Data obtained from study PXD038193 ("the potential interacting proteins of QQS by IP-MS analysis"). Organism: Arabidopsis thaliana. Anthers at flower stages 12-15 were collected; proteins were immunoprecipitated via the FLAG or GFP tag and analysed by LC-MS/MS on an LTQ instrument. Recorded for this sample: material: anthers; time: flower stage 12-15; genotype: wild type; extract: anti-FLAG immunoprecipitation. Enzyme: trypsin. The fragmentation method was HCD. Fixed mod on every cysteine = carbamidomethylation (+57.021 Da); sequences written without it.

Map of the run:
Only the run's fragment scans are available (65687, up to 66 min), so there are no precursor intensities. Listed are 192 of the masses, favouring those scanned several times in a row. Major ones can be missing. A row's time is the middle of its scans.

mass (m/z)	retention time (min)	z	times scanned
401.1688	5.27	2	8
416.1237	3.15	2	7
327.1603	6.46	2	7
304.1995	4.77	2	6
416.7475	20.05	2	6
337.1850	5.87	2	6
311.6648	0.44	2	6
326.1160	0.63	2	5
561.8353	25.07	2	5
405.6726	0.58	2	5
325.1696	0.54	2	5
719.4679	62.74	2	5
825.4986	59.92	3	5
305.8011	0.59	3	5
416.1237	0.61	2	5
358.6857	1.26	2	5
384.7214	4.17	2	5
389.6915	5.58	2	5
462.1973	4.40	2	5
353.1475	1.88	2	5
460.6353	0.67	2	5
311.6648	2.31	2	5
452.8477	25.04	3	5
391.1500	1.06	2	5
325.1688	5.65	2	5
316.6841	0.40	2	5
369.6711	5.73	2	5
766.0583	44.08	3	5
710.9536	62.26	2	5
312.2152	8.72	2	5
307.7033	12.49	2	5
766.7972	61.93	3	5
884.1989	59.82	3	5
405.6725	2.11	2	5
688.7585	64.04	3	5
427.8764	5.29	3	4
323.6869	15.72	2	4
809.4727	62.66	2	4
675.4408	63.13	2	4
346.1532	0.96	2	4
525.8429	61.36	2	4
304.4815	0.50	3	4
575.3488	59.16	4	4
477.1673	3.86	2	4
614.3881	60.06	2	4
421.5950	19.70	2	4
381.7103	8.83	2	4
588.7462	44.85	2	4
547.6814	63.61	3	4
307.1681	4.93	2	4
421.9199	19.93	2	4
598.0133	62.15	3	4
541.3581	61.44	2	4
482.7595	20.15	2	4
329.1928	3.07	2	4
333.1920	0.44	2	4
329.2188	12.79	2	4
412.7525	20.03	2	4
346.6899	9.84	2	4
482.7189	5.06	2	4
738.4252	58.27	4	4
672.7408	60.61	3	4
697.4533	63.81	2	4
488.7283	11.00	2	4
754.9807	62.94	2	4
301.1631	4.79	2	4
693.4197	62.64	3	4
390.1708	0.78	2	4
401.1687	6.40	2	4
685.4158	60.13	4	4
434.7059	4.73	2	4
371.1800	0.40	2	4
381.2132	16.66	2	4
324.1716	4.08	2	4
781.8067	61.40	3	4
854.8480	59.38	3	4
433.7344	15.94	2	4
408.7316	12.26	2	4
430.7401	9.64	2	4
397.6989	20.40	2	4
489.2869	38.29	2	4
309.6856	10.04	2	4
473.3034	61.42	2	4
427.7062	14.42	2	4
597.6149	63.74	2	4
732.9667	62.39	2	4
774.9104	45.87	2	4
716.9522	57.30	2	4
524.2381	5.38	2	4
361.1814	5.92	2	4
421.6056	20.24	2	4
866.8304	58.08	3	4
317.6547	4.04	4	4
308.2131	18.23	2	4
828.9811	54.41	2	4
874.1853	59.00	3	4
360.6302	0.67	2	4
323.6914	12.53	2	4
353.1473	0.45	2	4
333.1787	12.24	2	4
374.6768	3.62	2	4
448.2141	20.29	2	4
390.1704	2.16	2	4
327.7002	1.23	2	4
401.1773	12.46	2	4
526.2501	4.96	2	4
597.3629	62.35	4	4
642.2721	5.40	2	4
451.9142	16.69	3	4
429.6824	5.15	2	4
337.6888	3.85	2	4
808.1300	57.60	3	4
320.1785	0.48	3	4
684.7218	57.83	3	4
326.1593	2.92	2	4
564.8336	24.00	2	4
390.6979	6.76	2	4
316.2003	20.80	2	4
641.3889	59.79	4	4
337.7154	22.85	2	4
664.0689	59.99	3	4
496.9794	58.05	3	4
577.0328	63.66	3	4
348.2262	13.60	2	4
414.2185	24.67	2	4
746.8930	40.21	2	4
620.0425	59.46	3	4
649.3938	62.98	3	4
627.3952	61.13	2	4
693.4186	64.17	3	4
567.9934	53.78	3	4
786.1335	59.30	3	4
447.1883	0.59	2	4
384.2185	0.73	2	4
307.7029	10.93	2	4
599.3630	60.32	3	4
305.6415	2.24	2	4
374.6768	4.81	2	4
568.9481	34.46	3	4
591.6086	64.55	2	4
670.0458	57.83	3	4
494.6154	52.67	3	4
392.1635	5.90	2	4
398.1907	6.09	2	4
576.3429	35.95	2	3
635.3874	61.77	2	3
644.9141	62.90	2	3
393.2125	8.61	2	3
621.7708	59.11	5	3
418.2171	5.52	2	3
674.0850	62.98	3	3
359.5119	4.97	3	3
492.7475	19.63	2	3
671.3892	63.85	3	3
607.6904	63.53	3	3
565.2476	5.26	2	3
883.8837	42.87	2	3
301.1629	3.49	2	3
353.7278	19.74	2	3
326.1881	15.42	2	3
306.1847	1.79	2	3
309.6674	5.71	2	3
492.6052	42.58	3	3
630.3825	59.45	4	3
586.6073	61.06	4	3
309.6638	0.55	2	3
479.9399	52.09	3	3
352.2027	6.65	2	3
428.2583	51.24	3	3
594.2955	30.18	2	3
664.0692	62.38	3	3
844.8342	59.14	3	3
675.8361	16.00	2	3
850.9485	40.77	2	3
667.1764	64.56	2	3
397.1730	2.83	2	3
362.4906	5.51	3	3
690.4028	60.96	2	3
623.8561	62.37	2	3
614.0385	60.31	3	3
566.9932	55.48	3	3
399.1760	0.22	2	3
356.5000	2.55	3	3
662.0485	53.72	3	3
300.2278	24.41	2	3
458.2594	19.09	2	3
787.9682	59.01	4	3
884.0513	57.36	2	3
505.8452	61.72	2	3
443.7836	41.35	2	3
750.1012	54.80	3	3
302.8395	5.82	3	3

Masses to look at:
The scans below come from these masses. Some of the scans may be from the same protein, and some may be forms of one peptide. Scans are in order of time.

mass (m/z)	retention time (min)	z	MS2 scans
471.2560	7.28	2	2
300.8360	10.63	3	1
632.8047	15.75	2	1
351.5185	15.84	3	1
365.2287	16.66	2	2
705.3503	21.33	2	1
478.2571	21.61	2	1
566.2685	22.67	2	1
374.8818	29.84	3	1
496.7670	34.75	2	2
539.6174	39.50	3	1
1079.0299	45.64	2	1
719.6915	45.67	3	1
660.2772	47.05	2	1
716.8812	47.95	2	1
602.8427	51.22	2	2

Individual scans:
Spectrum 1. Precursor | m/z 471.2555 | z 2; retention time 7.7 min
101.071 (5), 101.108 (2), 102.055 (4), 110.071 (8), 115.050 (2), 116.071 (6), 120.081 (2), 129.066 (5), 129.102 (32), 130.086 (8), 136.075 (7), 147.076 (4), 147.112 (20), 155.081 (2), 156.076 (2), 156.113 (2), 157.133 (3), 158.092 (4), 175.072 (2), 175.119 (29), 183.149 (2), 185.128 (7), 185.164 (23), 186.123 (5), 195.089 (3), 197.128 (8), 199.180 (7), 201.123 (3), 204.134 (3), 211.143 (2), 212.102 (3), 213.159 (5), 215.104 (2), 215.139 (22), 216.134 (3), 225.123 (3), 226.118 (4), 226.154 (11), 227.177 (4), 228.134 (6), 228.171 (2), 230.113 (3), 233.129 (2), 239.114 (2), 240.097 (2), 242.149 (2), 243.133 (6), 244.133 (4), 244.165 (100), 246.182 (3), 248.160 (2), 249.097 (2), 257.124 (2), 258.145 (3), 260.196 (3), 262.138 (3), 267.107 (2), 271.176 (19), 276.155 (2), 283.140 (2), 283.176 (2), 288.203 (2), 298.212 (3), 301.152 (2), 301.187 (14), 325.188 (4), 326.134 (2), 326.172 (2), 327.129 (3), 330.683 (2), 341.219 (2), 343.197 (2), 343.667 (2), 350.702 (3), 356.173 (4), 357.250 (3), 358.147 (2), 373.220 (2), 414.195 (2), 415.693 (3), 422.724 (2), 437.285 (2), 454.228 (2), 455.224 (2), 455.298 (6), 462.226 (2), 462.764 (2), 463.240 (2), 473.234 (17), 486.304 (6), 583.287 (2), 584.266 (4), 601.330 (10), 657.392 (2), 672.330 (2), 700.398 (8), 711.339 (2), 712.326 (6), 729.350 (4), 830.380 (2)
Putative IDs:
1) VIQQPNDK	0.98
Source protein: Eukaryotic translation initiation factor 3 subunit M (At5g15610, Q9LF21)
Interpreted peaks:
y1-H2O 129.102
a2 185.164
y1 147.112
y4 473.234
y1-NH3 130.086
y6-NH3 712.326
b2 213.159
Imm-Q 101.071
y6 729.350
y5-NH3 584.266
y6-H2O++ 356.173
y2 262.138
b3 341.219
y6-H2O 711.339
y5-H2O 583.287
y4-H2O 455.224
Imm-K 101.108
y5++ 301.152

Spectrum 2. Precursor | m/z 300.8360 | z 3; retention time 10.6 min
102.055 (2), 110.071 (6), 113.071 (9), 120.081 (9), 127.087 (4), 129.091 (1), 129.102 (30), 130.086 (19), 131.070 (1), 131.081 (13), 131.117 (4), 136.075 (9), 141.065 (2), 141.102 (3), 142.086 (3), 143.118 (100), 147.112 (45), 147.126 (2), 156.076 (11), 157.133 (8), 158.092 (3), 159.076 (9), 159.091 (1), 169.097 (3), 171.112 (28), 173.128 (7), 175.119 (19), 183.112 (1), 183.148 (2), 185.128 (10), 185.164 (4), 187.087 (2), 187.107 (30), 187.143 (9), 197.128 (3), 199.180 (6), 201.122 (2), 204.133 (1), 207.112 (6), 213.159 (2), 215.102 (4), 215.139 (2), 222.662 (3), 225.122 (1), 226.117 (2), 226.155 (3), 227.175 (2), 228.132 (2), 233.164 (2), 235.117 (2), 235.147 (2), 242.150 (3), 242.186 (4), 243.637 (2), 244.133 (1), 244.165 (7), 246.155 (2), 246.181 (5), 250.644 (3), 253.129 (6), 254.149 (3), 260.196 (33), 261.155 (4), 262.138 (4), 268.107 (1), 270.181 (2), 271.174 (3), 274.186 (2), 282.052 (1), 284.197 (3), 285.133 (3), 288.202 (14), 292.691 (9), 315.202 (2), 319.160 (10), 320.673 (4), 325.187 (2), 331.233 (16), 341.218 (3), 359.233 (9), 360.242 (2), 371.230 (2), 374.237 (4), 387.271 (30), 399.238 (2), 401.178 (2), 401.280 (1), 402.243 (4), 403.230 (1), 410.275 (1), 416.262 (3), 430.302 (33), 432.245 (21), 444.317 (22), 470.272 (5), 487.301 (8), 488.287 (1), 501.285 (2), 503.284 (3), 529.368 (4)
Putative IDs:
1) IFHNELK	0.60
Interpreted peaks:
y1 147.112
y2 260.196
y1-H2O 129.102
y1-NH3 130.086
Imm-F 120.081
Imm-H 110.071
b2 261.155
y2-H2O 242.186
y5++ 320.673
y4 503.284
Imm-E 102.055
a2 233.164
y3-H2O 371.230

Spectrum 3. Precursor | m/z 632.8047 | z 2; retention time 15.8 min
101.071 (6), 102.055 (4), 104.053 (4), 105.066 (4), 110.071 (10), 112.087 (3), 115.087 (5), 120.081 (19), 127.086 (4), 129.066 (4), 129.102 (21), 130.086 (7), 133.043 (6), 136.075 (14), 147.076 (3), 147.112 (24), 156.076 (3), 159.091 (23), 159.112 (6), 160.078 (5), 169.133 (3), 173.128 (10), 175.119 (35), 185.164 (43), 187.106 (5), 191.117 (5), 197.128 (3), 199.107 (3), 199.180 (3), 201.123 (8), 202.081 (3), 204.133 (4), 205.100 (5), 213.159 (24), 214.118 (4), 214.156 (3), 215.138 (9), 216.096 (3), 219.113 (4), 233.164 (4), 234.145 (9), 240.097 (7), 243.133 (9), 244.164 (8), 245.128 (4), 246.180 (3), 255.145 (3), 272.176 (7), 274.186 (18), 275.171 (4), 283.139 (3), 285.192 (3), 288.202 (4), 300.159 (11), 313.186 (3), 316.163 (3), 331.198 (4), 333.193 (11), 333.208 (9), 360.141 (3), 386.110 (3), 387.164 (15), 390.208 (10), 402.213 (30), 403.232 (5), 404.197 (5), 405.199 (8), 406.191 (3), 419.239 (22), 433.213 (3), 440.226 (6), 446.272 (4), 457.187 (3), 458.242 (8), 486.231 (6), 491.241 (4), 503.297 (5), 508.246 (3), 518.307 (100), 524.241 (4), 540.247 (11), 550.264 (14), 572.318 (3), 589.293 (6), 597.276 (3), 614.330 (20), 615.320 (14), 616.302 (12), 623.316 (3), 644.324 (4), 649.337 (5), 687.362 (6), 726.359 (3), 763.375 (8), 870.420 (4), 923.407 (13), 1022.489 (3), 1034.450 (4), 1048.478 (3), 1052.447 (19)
Putative IDs:
1) VLECNVCGSVK	0.99
Source protein: Histone-lysine N-methyltransferase ASHR2 (ASHR2, Q9ZUM9)
Interpreted peaks:
a2 185.164
b2 213.159
y1 147.112
y1-H2O 129.102
y9 1052.447
y5 550.264
y8 923.407
y7 763.375
y1-NH3 130.086
Imm-C(cam) 133.043
y6 649.337
Imm-E 102.055
y6-H2O++ 316.163
y2 246.180

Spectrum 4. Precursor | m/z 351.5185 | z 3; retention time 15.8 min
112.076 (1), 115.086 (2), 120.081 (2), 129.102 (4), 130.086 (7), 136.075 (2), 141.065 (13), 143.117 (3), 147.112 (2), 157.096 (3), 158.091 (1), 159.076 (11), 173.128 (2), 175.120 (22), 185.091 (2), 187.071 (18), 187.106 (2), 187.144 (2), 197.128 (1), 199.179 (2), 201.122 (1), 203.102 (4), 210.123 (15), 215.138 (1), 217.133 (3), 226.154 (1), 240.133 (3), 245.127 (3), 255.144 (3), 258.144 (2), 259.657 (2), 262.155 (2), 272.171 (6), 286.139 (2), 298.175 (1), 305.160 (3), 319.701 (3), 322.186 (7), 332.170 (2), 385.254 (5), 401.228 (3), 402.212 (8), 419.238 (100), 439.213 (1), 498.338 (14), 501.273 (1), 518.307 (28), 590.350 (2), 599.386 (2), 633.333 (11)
Putative IDs: no peptide assigned

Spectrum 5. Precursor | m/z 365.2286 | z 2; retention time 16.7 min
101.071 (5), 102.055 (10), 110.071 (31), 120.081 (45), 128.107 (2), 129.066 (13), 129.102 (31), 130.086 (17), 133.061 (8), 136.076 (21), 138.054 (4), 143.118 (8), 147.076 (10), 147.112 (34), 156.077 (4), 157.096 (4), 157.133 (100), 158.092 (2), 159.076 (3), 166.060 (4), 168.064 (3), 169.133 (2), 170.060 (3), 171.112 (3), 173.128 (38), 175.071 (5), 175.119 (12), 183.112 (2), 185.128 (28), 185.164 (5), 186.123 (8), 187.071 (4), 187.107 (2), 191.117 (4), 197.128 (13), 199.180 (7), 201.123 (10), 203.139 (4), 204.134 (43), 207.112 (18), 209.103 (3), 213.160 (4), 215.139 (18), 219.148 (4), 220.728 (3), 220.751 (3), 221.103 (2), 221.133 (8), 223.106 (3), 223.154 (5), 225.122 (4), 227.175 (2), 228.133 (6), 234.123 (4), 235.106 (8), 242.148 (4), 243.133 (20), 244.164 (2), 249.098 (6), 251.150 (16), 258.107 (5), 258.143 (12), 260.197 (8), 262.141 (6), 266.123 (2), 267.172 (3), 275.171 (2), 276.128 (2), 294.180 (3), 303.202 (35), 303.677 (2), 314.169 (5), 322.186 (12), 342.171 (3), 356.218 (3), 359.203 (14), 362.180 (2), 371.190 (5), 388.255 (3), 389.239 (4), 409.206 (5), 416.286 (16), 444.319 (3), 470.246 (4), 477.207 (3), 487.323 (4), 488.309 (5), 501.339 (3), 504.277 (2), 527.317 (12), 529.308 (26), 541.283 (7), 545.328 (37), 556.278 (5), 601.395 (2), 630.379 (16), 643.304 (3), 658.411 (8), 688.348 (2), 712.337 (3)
Putative IDs:
1) ALEIVGK	0.98
Source protein: 26S proteasome non-ATPase regulatory subunit 4 homolog (RPN10, P55034) (or a close relative)
Interpreted peaks:
a2 157.133
y2 204.134
y5 545.328
y3 303.202
y1 147.112
y1-H2O 129.102
b2 185.128
y1-NH3 130.086
y4 416.286
y5-H2O 527.317
Imm-E 102.055
y2-H2O 186.123
y6 658.411
b3 314.169
int LEI 356.218
y2-NH3 187.107

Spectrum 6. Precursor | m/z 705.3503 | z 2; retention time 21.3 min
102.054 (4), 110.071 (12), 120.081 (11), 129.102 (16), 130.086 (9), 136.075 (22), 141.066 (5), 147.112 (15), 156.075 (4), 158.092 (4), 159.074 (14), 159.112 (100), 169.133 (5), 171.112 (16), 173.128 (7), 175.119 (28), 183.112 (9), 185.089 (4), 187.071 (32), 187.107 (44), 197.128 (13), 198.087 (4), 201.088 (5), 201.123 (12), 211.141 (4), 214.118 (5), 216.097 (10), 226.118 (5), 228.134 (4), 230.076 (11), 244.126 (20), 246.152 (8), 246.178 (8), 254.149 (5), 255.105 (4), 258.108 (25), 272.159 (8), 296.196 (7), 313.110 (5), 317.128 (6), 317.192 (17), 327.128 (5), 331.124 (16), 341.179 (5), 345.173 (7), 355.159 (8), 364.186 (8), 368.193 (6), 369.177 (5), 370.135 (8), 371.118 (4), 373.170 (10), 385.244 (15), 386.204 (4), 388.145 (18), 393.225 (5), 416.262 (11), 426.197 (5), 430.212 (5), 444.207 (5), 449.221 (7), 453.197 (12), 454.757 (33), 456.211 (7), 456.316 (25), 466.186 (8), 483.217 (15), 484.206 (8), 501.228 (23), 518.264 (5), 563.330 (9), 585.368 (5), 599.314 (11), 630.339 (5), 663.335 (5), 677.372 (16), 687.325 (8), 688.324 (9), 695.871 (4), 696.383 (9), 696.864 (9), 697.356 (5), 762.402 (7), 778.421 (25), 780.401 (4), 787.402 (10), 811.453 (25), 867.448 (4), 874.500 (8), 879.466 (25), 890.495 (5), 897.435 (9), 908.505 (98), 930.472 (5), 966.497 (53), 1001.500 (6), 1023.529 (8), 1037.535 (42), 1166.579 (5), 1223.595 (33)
Putative IDs:
1) SVGEASTTNFVAAR	0.90
Source protein: Diacylglycerol kinase (AT9943_LOCUS17115, A0A7G2F795)
Interpreted peaks:
a2 159.112
y9 966.497
b2 187.107
y10 1037.535
y12 1223.595
y1 175.119
y7 778.421
y8 879.466
int GEA 258.108
b3 244.126
y3 317.192
y6 677.372
Imm-F 120.081
y4 416.262
b4 373.170
y5 563.330
y2 246.152
b4-H2O 355.159
a4 345.173
b3-H2O 226.118
b5 444.207
b5-H2O 426.197
y11 1166.579
y1-NH3 158.092
Imm-E 102.054

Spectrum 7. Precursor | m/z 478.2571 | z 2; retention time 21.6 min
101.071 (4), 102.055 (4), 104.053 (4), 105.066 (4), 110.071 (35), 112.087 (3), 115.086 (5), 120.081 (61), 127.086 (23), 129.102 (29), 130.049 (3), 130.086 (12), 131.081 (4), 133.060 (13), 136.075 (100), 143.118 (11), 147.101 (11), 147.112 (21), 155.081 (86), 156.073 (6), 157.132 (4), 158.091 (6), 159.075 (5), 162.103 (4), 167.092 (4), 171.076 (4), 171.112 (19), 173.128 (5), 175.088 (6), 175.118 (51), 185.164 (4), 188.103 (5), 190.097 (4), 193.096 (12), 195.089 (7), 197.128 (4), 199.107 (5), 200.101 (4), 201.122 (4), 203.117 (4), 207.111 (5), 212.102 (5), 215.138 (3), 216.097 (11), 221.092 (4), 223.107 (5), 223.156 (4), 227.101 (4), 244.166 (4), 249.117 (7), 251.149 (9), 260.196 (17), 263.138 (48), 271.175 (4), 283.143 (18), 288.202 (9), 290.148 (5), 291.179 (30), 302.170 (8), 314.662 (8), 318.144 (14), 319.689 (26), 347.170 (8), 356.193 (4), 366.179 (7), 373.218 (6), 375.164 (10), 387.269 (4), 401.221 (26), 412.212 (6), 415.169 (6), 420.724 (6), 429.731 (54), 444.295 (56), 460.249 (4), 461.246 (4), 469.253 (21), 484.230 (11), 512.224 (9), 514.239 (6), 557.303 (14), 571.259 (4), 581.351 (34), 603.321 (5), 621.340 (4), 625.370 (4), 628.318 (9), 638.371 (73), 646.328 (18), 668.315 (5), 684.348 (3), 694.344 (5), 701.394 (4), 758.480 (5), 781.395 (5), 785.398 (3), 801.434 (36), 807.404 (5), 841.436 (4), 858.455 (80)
Putative IDs: unknown

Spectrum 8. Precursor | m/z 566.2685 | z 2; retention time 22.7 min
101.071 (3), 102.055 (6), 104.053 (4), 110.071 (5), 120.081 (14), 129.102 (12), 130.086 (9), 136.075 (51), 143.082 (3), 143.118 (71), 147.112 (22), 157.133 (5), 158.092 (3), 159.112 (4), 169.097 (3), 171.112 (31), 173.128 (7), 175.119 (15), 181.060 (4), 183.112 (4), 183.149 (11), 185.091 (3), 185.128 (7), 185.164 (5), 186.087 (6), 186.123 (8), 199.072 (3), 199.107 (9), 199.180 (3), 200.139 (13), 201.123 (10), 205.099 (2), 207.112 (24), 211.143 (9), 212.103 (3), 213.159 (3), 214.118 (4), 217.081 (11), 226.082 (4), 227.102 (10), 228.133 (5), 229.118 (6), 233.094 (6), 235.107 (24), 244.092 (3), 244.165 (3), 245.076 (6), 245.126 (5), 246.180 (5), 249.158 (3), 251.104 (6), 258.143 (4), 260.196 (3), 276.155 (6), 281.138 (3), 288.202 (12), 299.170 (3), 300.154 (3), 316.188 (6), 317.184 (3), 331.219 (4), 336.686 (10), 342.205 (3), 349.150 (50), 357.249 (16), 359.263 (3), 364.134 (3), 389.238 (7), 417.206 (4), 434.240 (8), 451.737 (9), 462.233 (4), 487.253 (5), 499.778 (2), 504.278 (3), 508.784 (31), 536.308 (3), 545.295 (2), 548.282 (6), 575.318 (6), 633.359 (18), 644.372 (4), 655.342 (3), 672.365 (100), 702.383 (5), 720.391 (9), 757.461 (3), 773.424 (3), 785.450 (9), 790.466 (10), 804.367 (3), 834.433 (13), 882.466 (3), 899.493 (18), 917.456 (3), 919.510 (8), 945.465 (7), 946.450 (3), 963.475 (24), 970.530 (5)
Putative IDs:
1) DENADMVPLK	0.75
Source protein: Aspartic proteinase A3 (APA3, Q9XEC4), if the peptide is right
Interpreted peaks:
y1 147.112
y3 357.249
y1-H2O 129.102
a2 217.081
y1-NH3 130.086
b2 245.076
Imm-E 102.055
y6 702.383
Imm-M 104.053
y2 260.196
y7 773.424

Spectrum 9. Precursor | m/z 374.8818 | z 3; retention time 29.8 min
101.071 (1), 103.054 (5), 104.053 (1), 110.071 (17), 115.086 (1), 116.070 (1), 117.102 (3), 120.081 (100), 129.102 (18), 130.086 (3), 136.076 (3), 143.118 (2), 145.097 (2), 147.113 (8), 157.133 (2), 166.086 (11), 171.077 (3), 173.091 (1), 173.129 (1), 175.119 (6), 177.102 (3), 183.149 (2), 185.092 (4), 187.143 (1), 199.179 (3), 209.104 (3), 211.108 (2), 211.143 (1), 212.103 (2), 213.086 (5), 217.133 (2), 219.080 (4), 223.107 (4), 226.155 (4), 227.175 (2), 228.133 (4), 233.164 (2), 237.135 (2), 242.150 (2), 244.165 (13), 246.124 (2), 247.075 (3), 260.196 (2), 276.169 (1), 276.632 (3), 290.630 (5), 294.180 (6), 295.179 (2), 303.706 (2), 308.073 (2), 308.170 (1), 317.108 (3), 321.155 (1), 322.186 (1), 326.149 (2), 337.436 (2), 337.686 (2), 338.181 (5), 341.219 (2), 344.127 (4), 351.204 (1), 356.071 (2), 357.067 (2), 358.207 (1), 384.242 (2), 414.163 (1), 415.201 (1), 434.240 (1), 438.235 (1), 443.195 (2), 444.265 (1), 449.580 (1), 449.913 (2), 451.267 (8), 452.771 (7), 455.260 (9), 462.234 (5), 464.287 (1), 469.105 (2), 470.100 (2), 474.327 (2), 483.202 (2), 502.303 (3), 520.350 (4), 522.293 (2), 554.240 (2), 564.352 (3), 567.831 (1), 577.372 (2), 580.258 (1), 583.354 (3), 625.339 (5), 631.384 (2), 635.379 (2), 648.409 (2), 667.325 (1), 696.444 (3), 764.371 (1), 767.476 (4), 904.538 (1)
Putative IDs:
1) KFDAPLIYR	0.99
Source protein: Probable acyl-activating enzyme 5, peroxisomal (AAE5, Q9FFE6) (or a close relative)
Interpreted peaks:
Imm-F 120.081
y3 451.267
y1 175.119
b4 462.234
y2 338.181
b4-NH3++ 223.107
Imm-Y 136.076
y4 564.352
y6-NH3++ 358.207
y2-NH3 321.155
y3-NH3 434.240
b2 276.169
Apparently also in the isolation window: FPDMVHALKPNPK (4+, m/z 374.20): y1 147.113, y2 244.165, y4 455.260, y5 583.354, y6 696.444, y7 767.476, y8 904.538

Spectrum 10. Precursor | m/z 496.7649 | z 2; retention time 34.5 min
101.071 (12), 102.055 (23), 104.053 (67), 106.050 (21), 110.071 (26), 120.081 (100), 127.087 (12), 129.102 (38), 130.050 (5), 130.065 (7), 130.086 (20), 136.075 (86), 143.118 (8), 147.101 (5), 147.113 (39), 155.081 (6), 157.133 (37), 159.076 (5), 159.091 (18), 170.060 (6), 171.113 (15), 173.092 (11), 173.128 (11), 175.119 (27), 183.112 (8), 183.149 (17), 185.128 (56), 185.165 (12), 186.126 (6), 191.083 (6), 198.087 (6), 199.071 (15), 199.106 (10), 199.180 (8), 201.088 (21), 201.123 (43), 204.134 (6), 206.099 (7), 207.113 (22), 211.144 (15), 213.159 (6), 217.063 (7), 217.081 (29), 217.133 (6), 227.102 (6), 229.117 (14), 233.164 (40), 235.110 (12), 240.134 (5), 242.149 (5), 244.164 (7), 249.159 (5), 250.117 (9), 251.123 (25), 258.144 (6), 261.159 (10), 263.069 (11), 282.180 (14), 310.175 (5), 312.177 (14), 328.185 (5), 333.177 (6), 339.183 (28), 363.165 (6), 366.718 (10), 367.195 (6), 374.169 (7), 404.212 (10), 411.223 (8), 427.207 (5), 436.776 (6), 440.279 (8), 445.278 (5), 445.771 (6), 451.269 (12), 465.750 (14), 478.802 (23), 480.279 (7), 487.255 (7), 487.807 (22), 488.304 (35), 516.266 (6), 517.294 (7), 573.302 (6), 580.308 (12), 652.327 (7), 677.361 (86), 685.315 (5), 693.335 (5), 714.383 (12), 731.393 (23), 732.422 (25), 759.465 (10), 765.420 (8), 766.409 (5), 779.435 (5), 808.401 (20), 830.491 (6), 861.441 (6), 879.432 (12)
Putative IDs:
1) LAMPEYLR	0.99
Source protein: Diacylglycerol kinase (AT9943_LOCUS17115, A0A7G2F795)
Interpreted peaks:
y5 677.361
Imm-Y 136.075
Imm-M 104.053
b2 185.128
a2 157.133
y5++ 339.183
y1 175.119
Imm-E 102.055
y6 808.401
y7 879.432
y3 451.269
y4 580.308

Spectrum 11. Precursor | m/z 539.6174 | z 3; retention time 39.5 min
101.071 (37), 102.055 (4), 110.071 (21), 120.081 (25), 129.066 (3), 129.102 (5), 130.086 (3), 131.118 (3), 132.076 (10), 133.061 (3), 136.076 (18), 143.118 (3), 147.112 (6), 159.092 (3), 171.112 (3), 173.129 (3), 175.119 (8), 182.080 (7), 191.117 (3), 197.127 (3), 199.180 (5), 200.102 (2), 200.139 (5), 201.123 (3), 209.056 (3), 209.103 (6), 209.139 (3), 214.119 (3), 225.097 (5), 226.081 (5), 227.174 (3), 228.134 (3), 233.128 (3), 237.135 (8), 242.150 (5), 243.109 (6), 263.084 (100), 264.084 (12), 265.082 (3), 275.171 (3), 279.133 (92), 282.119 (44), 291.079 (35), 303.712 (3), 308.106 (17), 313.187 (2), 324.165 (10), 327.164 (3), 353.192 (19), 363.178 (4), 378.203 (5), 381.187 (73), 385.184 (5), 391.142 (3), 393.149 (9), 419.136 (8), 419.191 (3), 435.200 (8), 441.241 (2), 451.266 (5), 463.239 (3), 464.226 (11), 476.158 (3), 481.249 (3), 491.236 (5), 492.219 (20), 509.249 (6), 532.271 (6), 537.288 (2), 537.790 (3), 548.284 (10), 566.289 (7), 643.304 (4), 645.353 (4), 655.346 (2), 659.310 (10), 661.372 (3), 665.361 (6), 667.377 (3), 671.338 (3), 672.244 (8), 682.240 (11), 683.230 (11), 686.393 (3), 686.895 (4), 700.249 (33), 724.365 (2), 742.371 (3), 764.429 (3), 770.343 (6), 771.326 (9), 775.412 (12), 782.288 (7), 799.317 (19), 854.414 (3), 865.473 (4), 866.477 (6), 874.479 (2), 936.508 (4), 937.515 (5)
Putative IDs:
1) LQAQTEAVNLLCGAK at M+1	0.90
Source protein: 26S proteasome non-ATPase regulatory subunit 4 homolog (RPN10, P55034)
Interpreted peaks:
Imm-Q 101.071
y7 775.412
y5 548.284
y4 435.200
y1 147.112
y2-H2O 200.139
b2 242.150
y1-H2O 129.102
Imm-E 102.055
y3 275.171
y6 661.372
b6 671.338
y2-NH3 201.123
b7 742.371
y1-NH3 130.086
b4 441.241
b7-H2O 724.365
y8 874.479
b3 313.187

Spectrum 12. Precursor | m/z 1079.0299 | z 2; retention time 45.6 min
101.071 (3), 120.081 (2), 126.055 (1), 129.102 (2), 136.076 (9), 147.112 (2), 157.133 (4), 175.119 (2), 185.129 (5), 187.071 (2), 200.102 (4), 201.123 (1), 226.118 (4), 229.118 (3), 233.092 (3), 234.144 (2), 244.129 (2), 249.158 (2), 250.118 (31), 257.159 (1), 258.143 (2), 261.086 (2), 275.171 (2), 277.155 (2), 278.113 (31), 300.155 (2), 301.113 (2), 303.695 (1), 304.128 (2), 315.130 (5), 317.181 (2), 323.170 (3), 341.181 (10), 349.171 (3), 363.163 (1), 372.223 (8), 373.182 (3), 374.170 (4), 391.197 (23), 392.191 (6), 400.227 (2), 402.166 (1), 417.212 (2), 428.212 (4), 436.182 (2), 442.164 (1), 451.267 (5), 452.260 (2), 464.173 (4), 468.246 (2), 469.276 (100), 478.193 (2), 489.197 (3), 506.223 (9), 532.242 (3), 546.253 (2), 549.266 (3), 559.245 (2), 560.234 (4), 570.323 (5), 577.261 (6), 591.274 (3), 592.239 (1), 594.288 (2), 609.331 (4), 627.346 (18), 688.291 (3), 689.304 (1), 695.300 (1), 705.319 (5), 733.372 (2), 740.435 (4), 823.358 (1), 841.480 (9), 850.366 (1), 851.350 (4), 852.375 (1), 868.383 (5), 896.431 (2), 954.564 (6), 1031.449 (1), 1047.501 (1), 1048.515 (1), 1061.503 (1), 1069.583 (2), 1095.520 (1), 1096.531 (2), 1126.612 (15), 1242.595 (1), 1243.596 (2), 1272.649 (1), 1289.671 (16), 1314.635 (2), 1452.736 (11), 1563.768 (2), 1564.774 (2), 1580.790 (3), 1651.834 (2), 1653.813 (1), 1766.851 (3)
Putative IDs:
1) NYLDAQYYGDITIGTPPQK	0.99
Source protein: Aspartic proteinase A3 (APA3, Q9XEC4)
Interpreted peaks:
y4 469.276
b2 278.113
a2 250.118
b3 391.197
y6 627.346
y12 1289.671
y11 1126.612
y13 1452.736
Imm-Y 136.076
y8 841.480
b4 506.223
y3 372.223
b5 577.261
y9 954.564
b6 705.319
b7 868.383
y4-H2O 451.267
int DAQ 315.130
y5 570.323
y7 740.435
int PQ 226.118
b5-NH3 560.234
int LDAQ 428.212
y6-H2O 609.331
int AQ 200.102
b3-NH3 374.170
b7-NH3 851.350
b6-NH3 688.291
b3-H2O 373.182
y16 1766.851
int PPQ 323.170
b4-NH3 489.197
a5 549.266
Imm-Q 101.071
int LD 229.118
y14 1580.790
int DAQY 478.193
y10 1069.583
y15 1651.834
y14-NH3 isotope 1564.774
int YL 277.155
y2-NH3 258.143
y14-NH3 1563.768
int YL-CO 249.158
int LDA 300.155
y1-H2O 129.102
b2-NH3 261.086
y1 147.112
b5-H2O 559.245
int DA 187.071
y2 275.171
y2-H2O 257.159
b8 1031.449
y12-NH3 1272.649
int LD-CO 201.123
int AQY 363.163
b7-H2O 850.366

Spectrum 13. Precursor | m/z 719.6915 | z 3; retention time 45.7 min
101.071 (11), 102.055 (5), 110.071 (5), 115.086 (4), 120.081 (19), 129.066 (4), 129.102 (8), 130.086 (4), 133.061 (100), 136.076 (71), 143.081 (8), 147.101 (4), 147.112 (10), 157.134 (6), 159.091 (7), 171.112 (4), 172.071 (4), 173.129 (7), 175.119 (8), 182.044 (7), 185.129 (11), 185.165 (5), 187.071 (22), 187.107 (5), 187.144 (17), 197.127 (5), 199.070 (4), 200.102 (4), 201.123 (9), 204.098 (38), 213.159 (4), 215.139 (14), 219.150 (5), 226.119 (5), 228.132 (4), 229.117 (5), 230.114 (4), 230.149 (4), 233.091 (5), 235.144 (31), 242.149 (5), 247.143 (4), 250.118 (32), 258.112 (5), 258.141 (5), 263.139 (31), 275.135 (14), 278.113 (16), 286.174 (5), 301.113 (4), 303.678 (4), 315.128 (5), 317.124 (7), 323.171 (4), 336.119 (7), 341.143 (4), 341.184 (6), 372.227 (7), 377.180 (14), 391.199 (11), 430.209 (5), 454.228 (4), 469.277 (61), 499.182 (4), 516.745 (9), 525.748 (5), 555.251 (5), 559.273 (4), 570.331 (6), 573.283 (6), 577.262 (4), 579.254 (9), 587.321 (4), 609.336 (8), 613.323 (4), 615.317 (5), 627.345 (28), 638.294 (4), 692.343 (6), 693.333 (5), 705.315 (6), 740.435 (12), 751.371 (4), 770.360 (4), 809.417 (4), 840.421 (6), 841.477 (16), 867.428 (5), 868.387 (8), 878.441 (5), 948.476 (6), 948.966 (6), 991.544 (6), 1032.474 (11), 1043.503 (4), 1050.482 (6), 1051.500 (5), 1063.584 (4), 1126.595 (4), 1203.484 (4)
The same neutral mass as scan 12, in a different charge state and at about the same time. Recurring here: scan 12's y1, y3, y4, y5, y6, y7, y8 and y11.
Putative IDs:
1) NYLDAQYYGDITIGTPPQK	0.99
Source protein: Aspartic proteinase A3 (APA3, Q9XEC4)
Interpreted peaks:
Imm-Y 136.076
y4 469.277
a2 250.118
y4++ 235.144
y6 627.345
y8 841.477
b2 278.113
y7 740.435
b3 391.199
Imm-Q 101.071
y1 147.112
y6-H2O 609.336
y1-H2O 129.102
b7 868.387
int YGD 336.119
y3 372.227
y5 570.331
b6 705.315
y2-NH3 258.141
int DAQ 315.128
int YYGD 499.182
y11 1126.595
b5 577.262
y1-NH3 130.086
int PPQ 323.171
b10 1203.484

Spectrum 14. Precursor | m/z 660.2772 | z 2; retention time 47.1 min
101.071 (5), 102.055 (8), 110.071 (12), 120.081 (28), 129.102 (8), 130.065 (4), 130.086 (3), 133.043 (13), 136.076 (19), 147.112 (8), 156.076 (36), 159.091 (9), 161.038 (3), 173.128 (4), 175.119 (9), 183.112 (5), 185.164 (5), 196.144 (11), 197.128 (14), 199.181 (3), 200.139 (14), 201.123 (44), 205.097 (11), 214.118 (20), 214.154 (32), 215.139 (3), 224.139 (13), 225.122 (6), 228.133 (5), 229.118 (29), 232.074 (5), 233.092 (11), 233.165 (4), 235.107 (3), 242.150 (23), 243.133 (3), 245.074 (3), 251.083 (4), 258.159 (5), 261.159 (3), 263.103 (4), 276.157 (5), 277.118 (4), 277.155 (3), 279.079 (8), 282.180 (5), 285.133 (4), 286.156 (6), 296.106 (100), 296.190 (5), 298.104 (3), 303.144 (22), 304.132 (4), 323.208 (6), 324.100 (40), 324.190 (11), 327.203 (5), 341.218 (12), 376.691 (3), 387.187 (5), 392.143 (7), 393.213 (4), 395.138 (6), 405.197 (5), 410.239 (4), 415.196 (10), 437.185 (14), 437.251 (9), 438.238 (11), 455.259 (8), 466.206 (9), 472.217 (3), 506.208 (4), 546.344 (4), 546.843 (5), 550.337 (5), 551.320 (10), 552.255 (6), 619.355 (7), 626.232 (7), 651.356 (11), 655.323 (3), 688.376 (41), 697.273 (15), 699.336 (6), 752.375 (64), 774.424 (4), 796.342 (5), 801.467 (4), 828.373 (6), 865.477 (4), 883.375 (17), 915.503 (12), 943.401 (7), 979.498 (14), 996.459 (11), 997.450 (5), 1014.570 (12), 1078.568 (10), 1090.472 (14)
Putative IDs:
1) CYLSVACYFH	0.90
Source protein: Aspartic proteinase A3 (APA3, Q9XEC4)
Interpreted peaks:
a2 296.106
b2 324.100
y1 156.076
Imm-F 120.081
y2 303.144
Imm-Y 136.076
y7 883.375
y5 697.273
b3 437.185
a1 133.043
Imm-H 110.071
y8 996.459
y3 466.206
y4 626.232
int ACY 395.138
y6 796.342
y2-H2O 285.133
b4-H2O 506.208

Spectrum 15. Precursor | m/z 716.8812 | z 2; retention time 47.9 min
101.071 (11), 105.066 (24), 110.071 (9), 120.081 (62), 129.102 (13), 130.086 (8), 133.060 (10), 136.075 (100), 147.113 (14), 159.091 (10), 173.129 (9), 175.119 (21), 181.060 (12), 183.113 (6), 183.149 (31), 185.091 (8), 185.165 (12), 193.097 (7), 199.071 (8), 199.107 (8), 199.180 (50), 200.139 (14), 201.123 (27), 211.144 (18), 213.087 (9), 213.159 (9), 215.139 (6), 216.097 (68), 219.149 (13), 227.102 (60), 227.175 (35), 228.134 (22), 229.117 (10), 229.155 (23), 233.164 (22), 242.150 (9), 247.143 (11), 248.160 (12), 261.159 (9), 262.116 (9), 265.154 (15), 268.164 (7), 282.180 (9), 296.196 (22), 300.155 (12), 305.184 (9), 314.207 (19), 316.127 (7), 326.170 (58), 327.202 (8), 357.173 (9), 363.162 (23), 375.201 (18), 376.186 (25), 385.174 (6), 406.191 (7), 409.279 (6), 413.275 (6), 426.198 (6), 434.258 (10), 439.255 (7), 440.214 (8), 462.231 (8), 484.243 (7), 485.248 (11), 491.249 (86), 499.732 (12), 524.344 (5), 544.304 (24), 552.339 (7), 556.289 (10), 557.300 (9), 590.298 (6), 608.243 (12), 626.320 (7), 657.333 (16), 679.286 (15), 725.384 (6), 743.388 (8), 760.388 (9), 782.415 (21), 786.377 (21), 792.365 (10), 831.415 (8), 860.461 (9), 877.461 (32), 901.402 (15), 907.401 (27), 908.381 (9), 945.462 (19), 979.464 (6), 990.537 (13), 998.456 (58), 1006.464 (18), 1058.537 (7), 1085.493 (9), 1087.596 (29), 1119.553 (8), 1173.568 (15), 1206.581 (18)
Putative IDs:
1) LLSLVDLASDDSGK	0.99
Source protein: Eukaryotic translation initiation factor 3 subunit M (At5g15610, Q9LF21)
Interpreted peaks:
a2 199.180
b2 227.175
y9 907.401
b3-H2O 296.196
b3 314.207
y10 1006.464
y12 1206.581
y7 679.286
y1 147.113
y1-H2O 129.102
y6 608.243
y8 792.365
y1-NH3 130.086
y11 1119.553
y4 406.191
b4-H2O 409.279
Apparently also in the isolation window: SQFVQVFNNSPDETAYFR (3+, m/z 717.00): y1 175.119, b2 216.097, b3 363.162, b4 462.231, y3 485.248, y4 556.289, y5 657.333, y6 786.377, y7 901.402, y8 998.456, y9 1085.493

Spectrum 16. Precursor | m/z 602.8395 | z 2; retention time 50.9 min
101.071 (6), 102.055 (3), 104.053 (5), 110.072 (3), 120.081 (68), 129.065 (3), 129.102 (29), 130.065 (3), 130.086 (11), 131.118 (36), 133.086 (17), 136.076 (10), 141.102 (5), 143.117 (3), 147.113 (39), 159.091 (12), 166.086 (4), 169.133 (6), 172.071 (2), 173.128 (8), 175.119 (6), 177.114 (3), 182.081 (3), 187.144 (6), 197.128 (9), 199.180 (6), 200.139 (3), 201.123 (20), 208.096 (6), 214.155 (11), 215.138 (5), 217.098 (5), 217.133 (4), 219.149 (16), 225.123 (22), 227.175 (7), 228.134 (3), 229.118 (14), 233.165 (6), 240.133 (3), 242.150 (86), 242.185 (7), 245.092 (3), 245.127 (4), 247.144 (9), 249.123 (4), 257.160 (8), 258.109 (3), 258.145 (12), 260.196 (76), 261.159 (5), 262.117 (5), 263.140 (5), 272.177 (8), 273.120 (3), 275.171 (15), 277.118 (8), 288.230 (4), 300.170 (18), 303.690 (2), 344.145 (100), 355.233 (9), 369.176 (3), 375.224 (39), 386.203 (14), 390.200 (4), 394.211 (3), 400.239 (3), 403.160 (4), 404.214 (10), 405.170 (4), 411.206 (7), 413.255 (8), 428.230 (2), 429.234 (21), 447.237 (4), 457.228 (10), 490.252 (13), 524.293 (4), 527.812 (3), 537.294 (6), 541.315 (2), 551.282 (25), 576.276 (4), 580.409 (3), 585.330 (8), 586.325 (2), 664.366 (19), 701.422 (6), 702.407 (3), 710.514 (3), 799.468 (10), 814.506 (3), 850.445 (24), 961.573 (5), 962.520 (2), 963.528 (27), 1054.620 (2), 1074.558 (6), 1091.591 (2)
Putative IDs:
1) IQIWLFEQK	0.99
Source protein: Diacylglycerol kinase (AT9943_LOCUS17115, A0A7G2F795)
Interpreted peaks:
b2 242.150
Imm-F 120.081
y1 147.113
y1-H2O 129.102
y7 963.528
y4 551.282
y6 850.445
b2-NH3 225.123
y5 664.366
y2 275.171
y3-H2O 386.203
Imm-W 159.091
y2-NH3 258.145
a2 214.155
y1-NH3 130.086
y3 404.214
b3 355.233
y2-H2O 257.160
int IWL 413.255
y8-H2O++ 537.294
y8-NH3 1074.558
Imm-Q 101.071
int LFE 390.200
int WLF 447.237
Imm-E 102.055
b4 541.315
y8 1091.591
int QIW 428.230

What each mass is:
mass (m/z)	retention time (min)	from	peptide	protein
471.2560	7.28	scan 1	VIQQPNDK	Eukaryotic translation initiation factor 3 subunit M (Q9LF21)
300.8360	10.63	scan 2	IFHNELK (uncertain)	-
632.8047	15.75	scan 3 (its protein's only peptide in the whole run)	VLECNVCGSVK	ASHR2 (rests on one peptide)
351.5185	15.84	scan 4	unknown	-
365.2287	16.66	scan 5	ALEIVGK	RPN10 (or a close relative)
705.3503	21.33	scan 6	SVGEASTTNFVAAR	Diacylglycerol kinase (A0A7G2F795)
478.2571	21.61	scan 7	unknown	-
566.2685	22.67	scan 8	DENADMVPLK (uncertain)	APA3, if the peptide is right
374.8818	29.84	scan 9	KFDAPLIYR	AAE5 (or a close relative)
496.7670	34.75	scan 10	LAMPEYLR	Diacylglycerol kinase (A0A7G2F795)
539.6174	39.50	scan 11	LQAQTEAVNLLCGAK at M+1	RPN10
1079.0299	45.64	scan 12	NYLDAQYYGDITIGTPPQK	APA3
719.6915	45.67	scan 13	NYLDAQYYGDITIGTPPQK	APA3
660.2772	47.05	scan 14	CYLSVACYFH	APA3
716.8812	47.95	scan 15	LLSLVDLASDDSGK	Eukaryotic translation initiation factor 3 subunit M (Q9LF21)
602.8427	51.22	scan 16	IQIWLFEQK	Diacylglycerol kinase (A0A7G2F795)

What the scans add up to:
- Scans 1 and 15: 2 peptides of Eukaryotic translation initiation factor 3 subunit M (At5g15610, Q9LF21). These scans cover residues 107-114 and 301-314 of its 442 residues.
- Scans 5 and 11: 2 peptides of 26S proteasome non-ATPase regulatory subunit 4 homolog (RPN10, P55034). These scans cover residues 26-40 and 124-130 of its 386 residues. 1 of the peptides could also come from a close relative.
- Scans 6, 10 and 16: 3 peptides of Diacylglycerol kinase (AT9943_LOCUS17115, A0A7G2F795). These scans cover residues 7-20, 53-60 and 496-504 of its 557 residues.
- Scans 12, 13 and 14: 2 peptides of Aspartic proteinase A3 (APA3, Q9XEC4). These scans cover residues 81-99 and 118-127 of its 508 residues. Scan 8 may belong here too.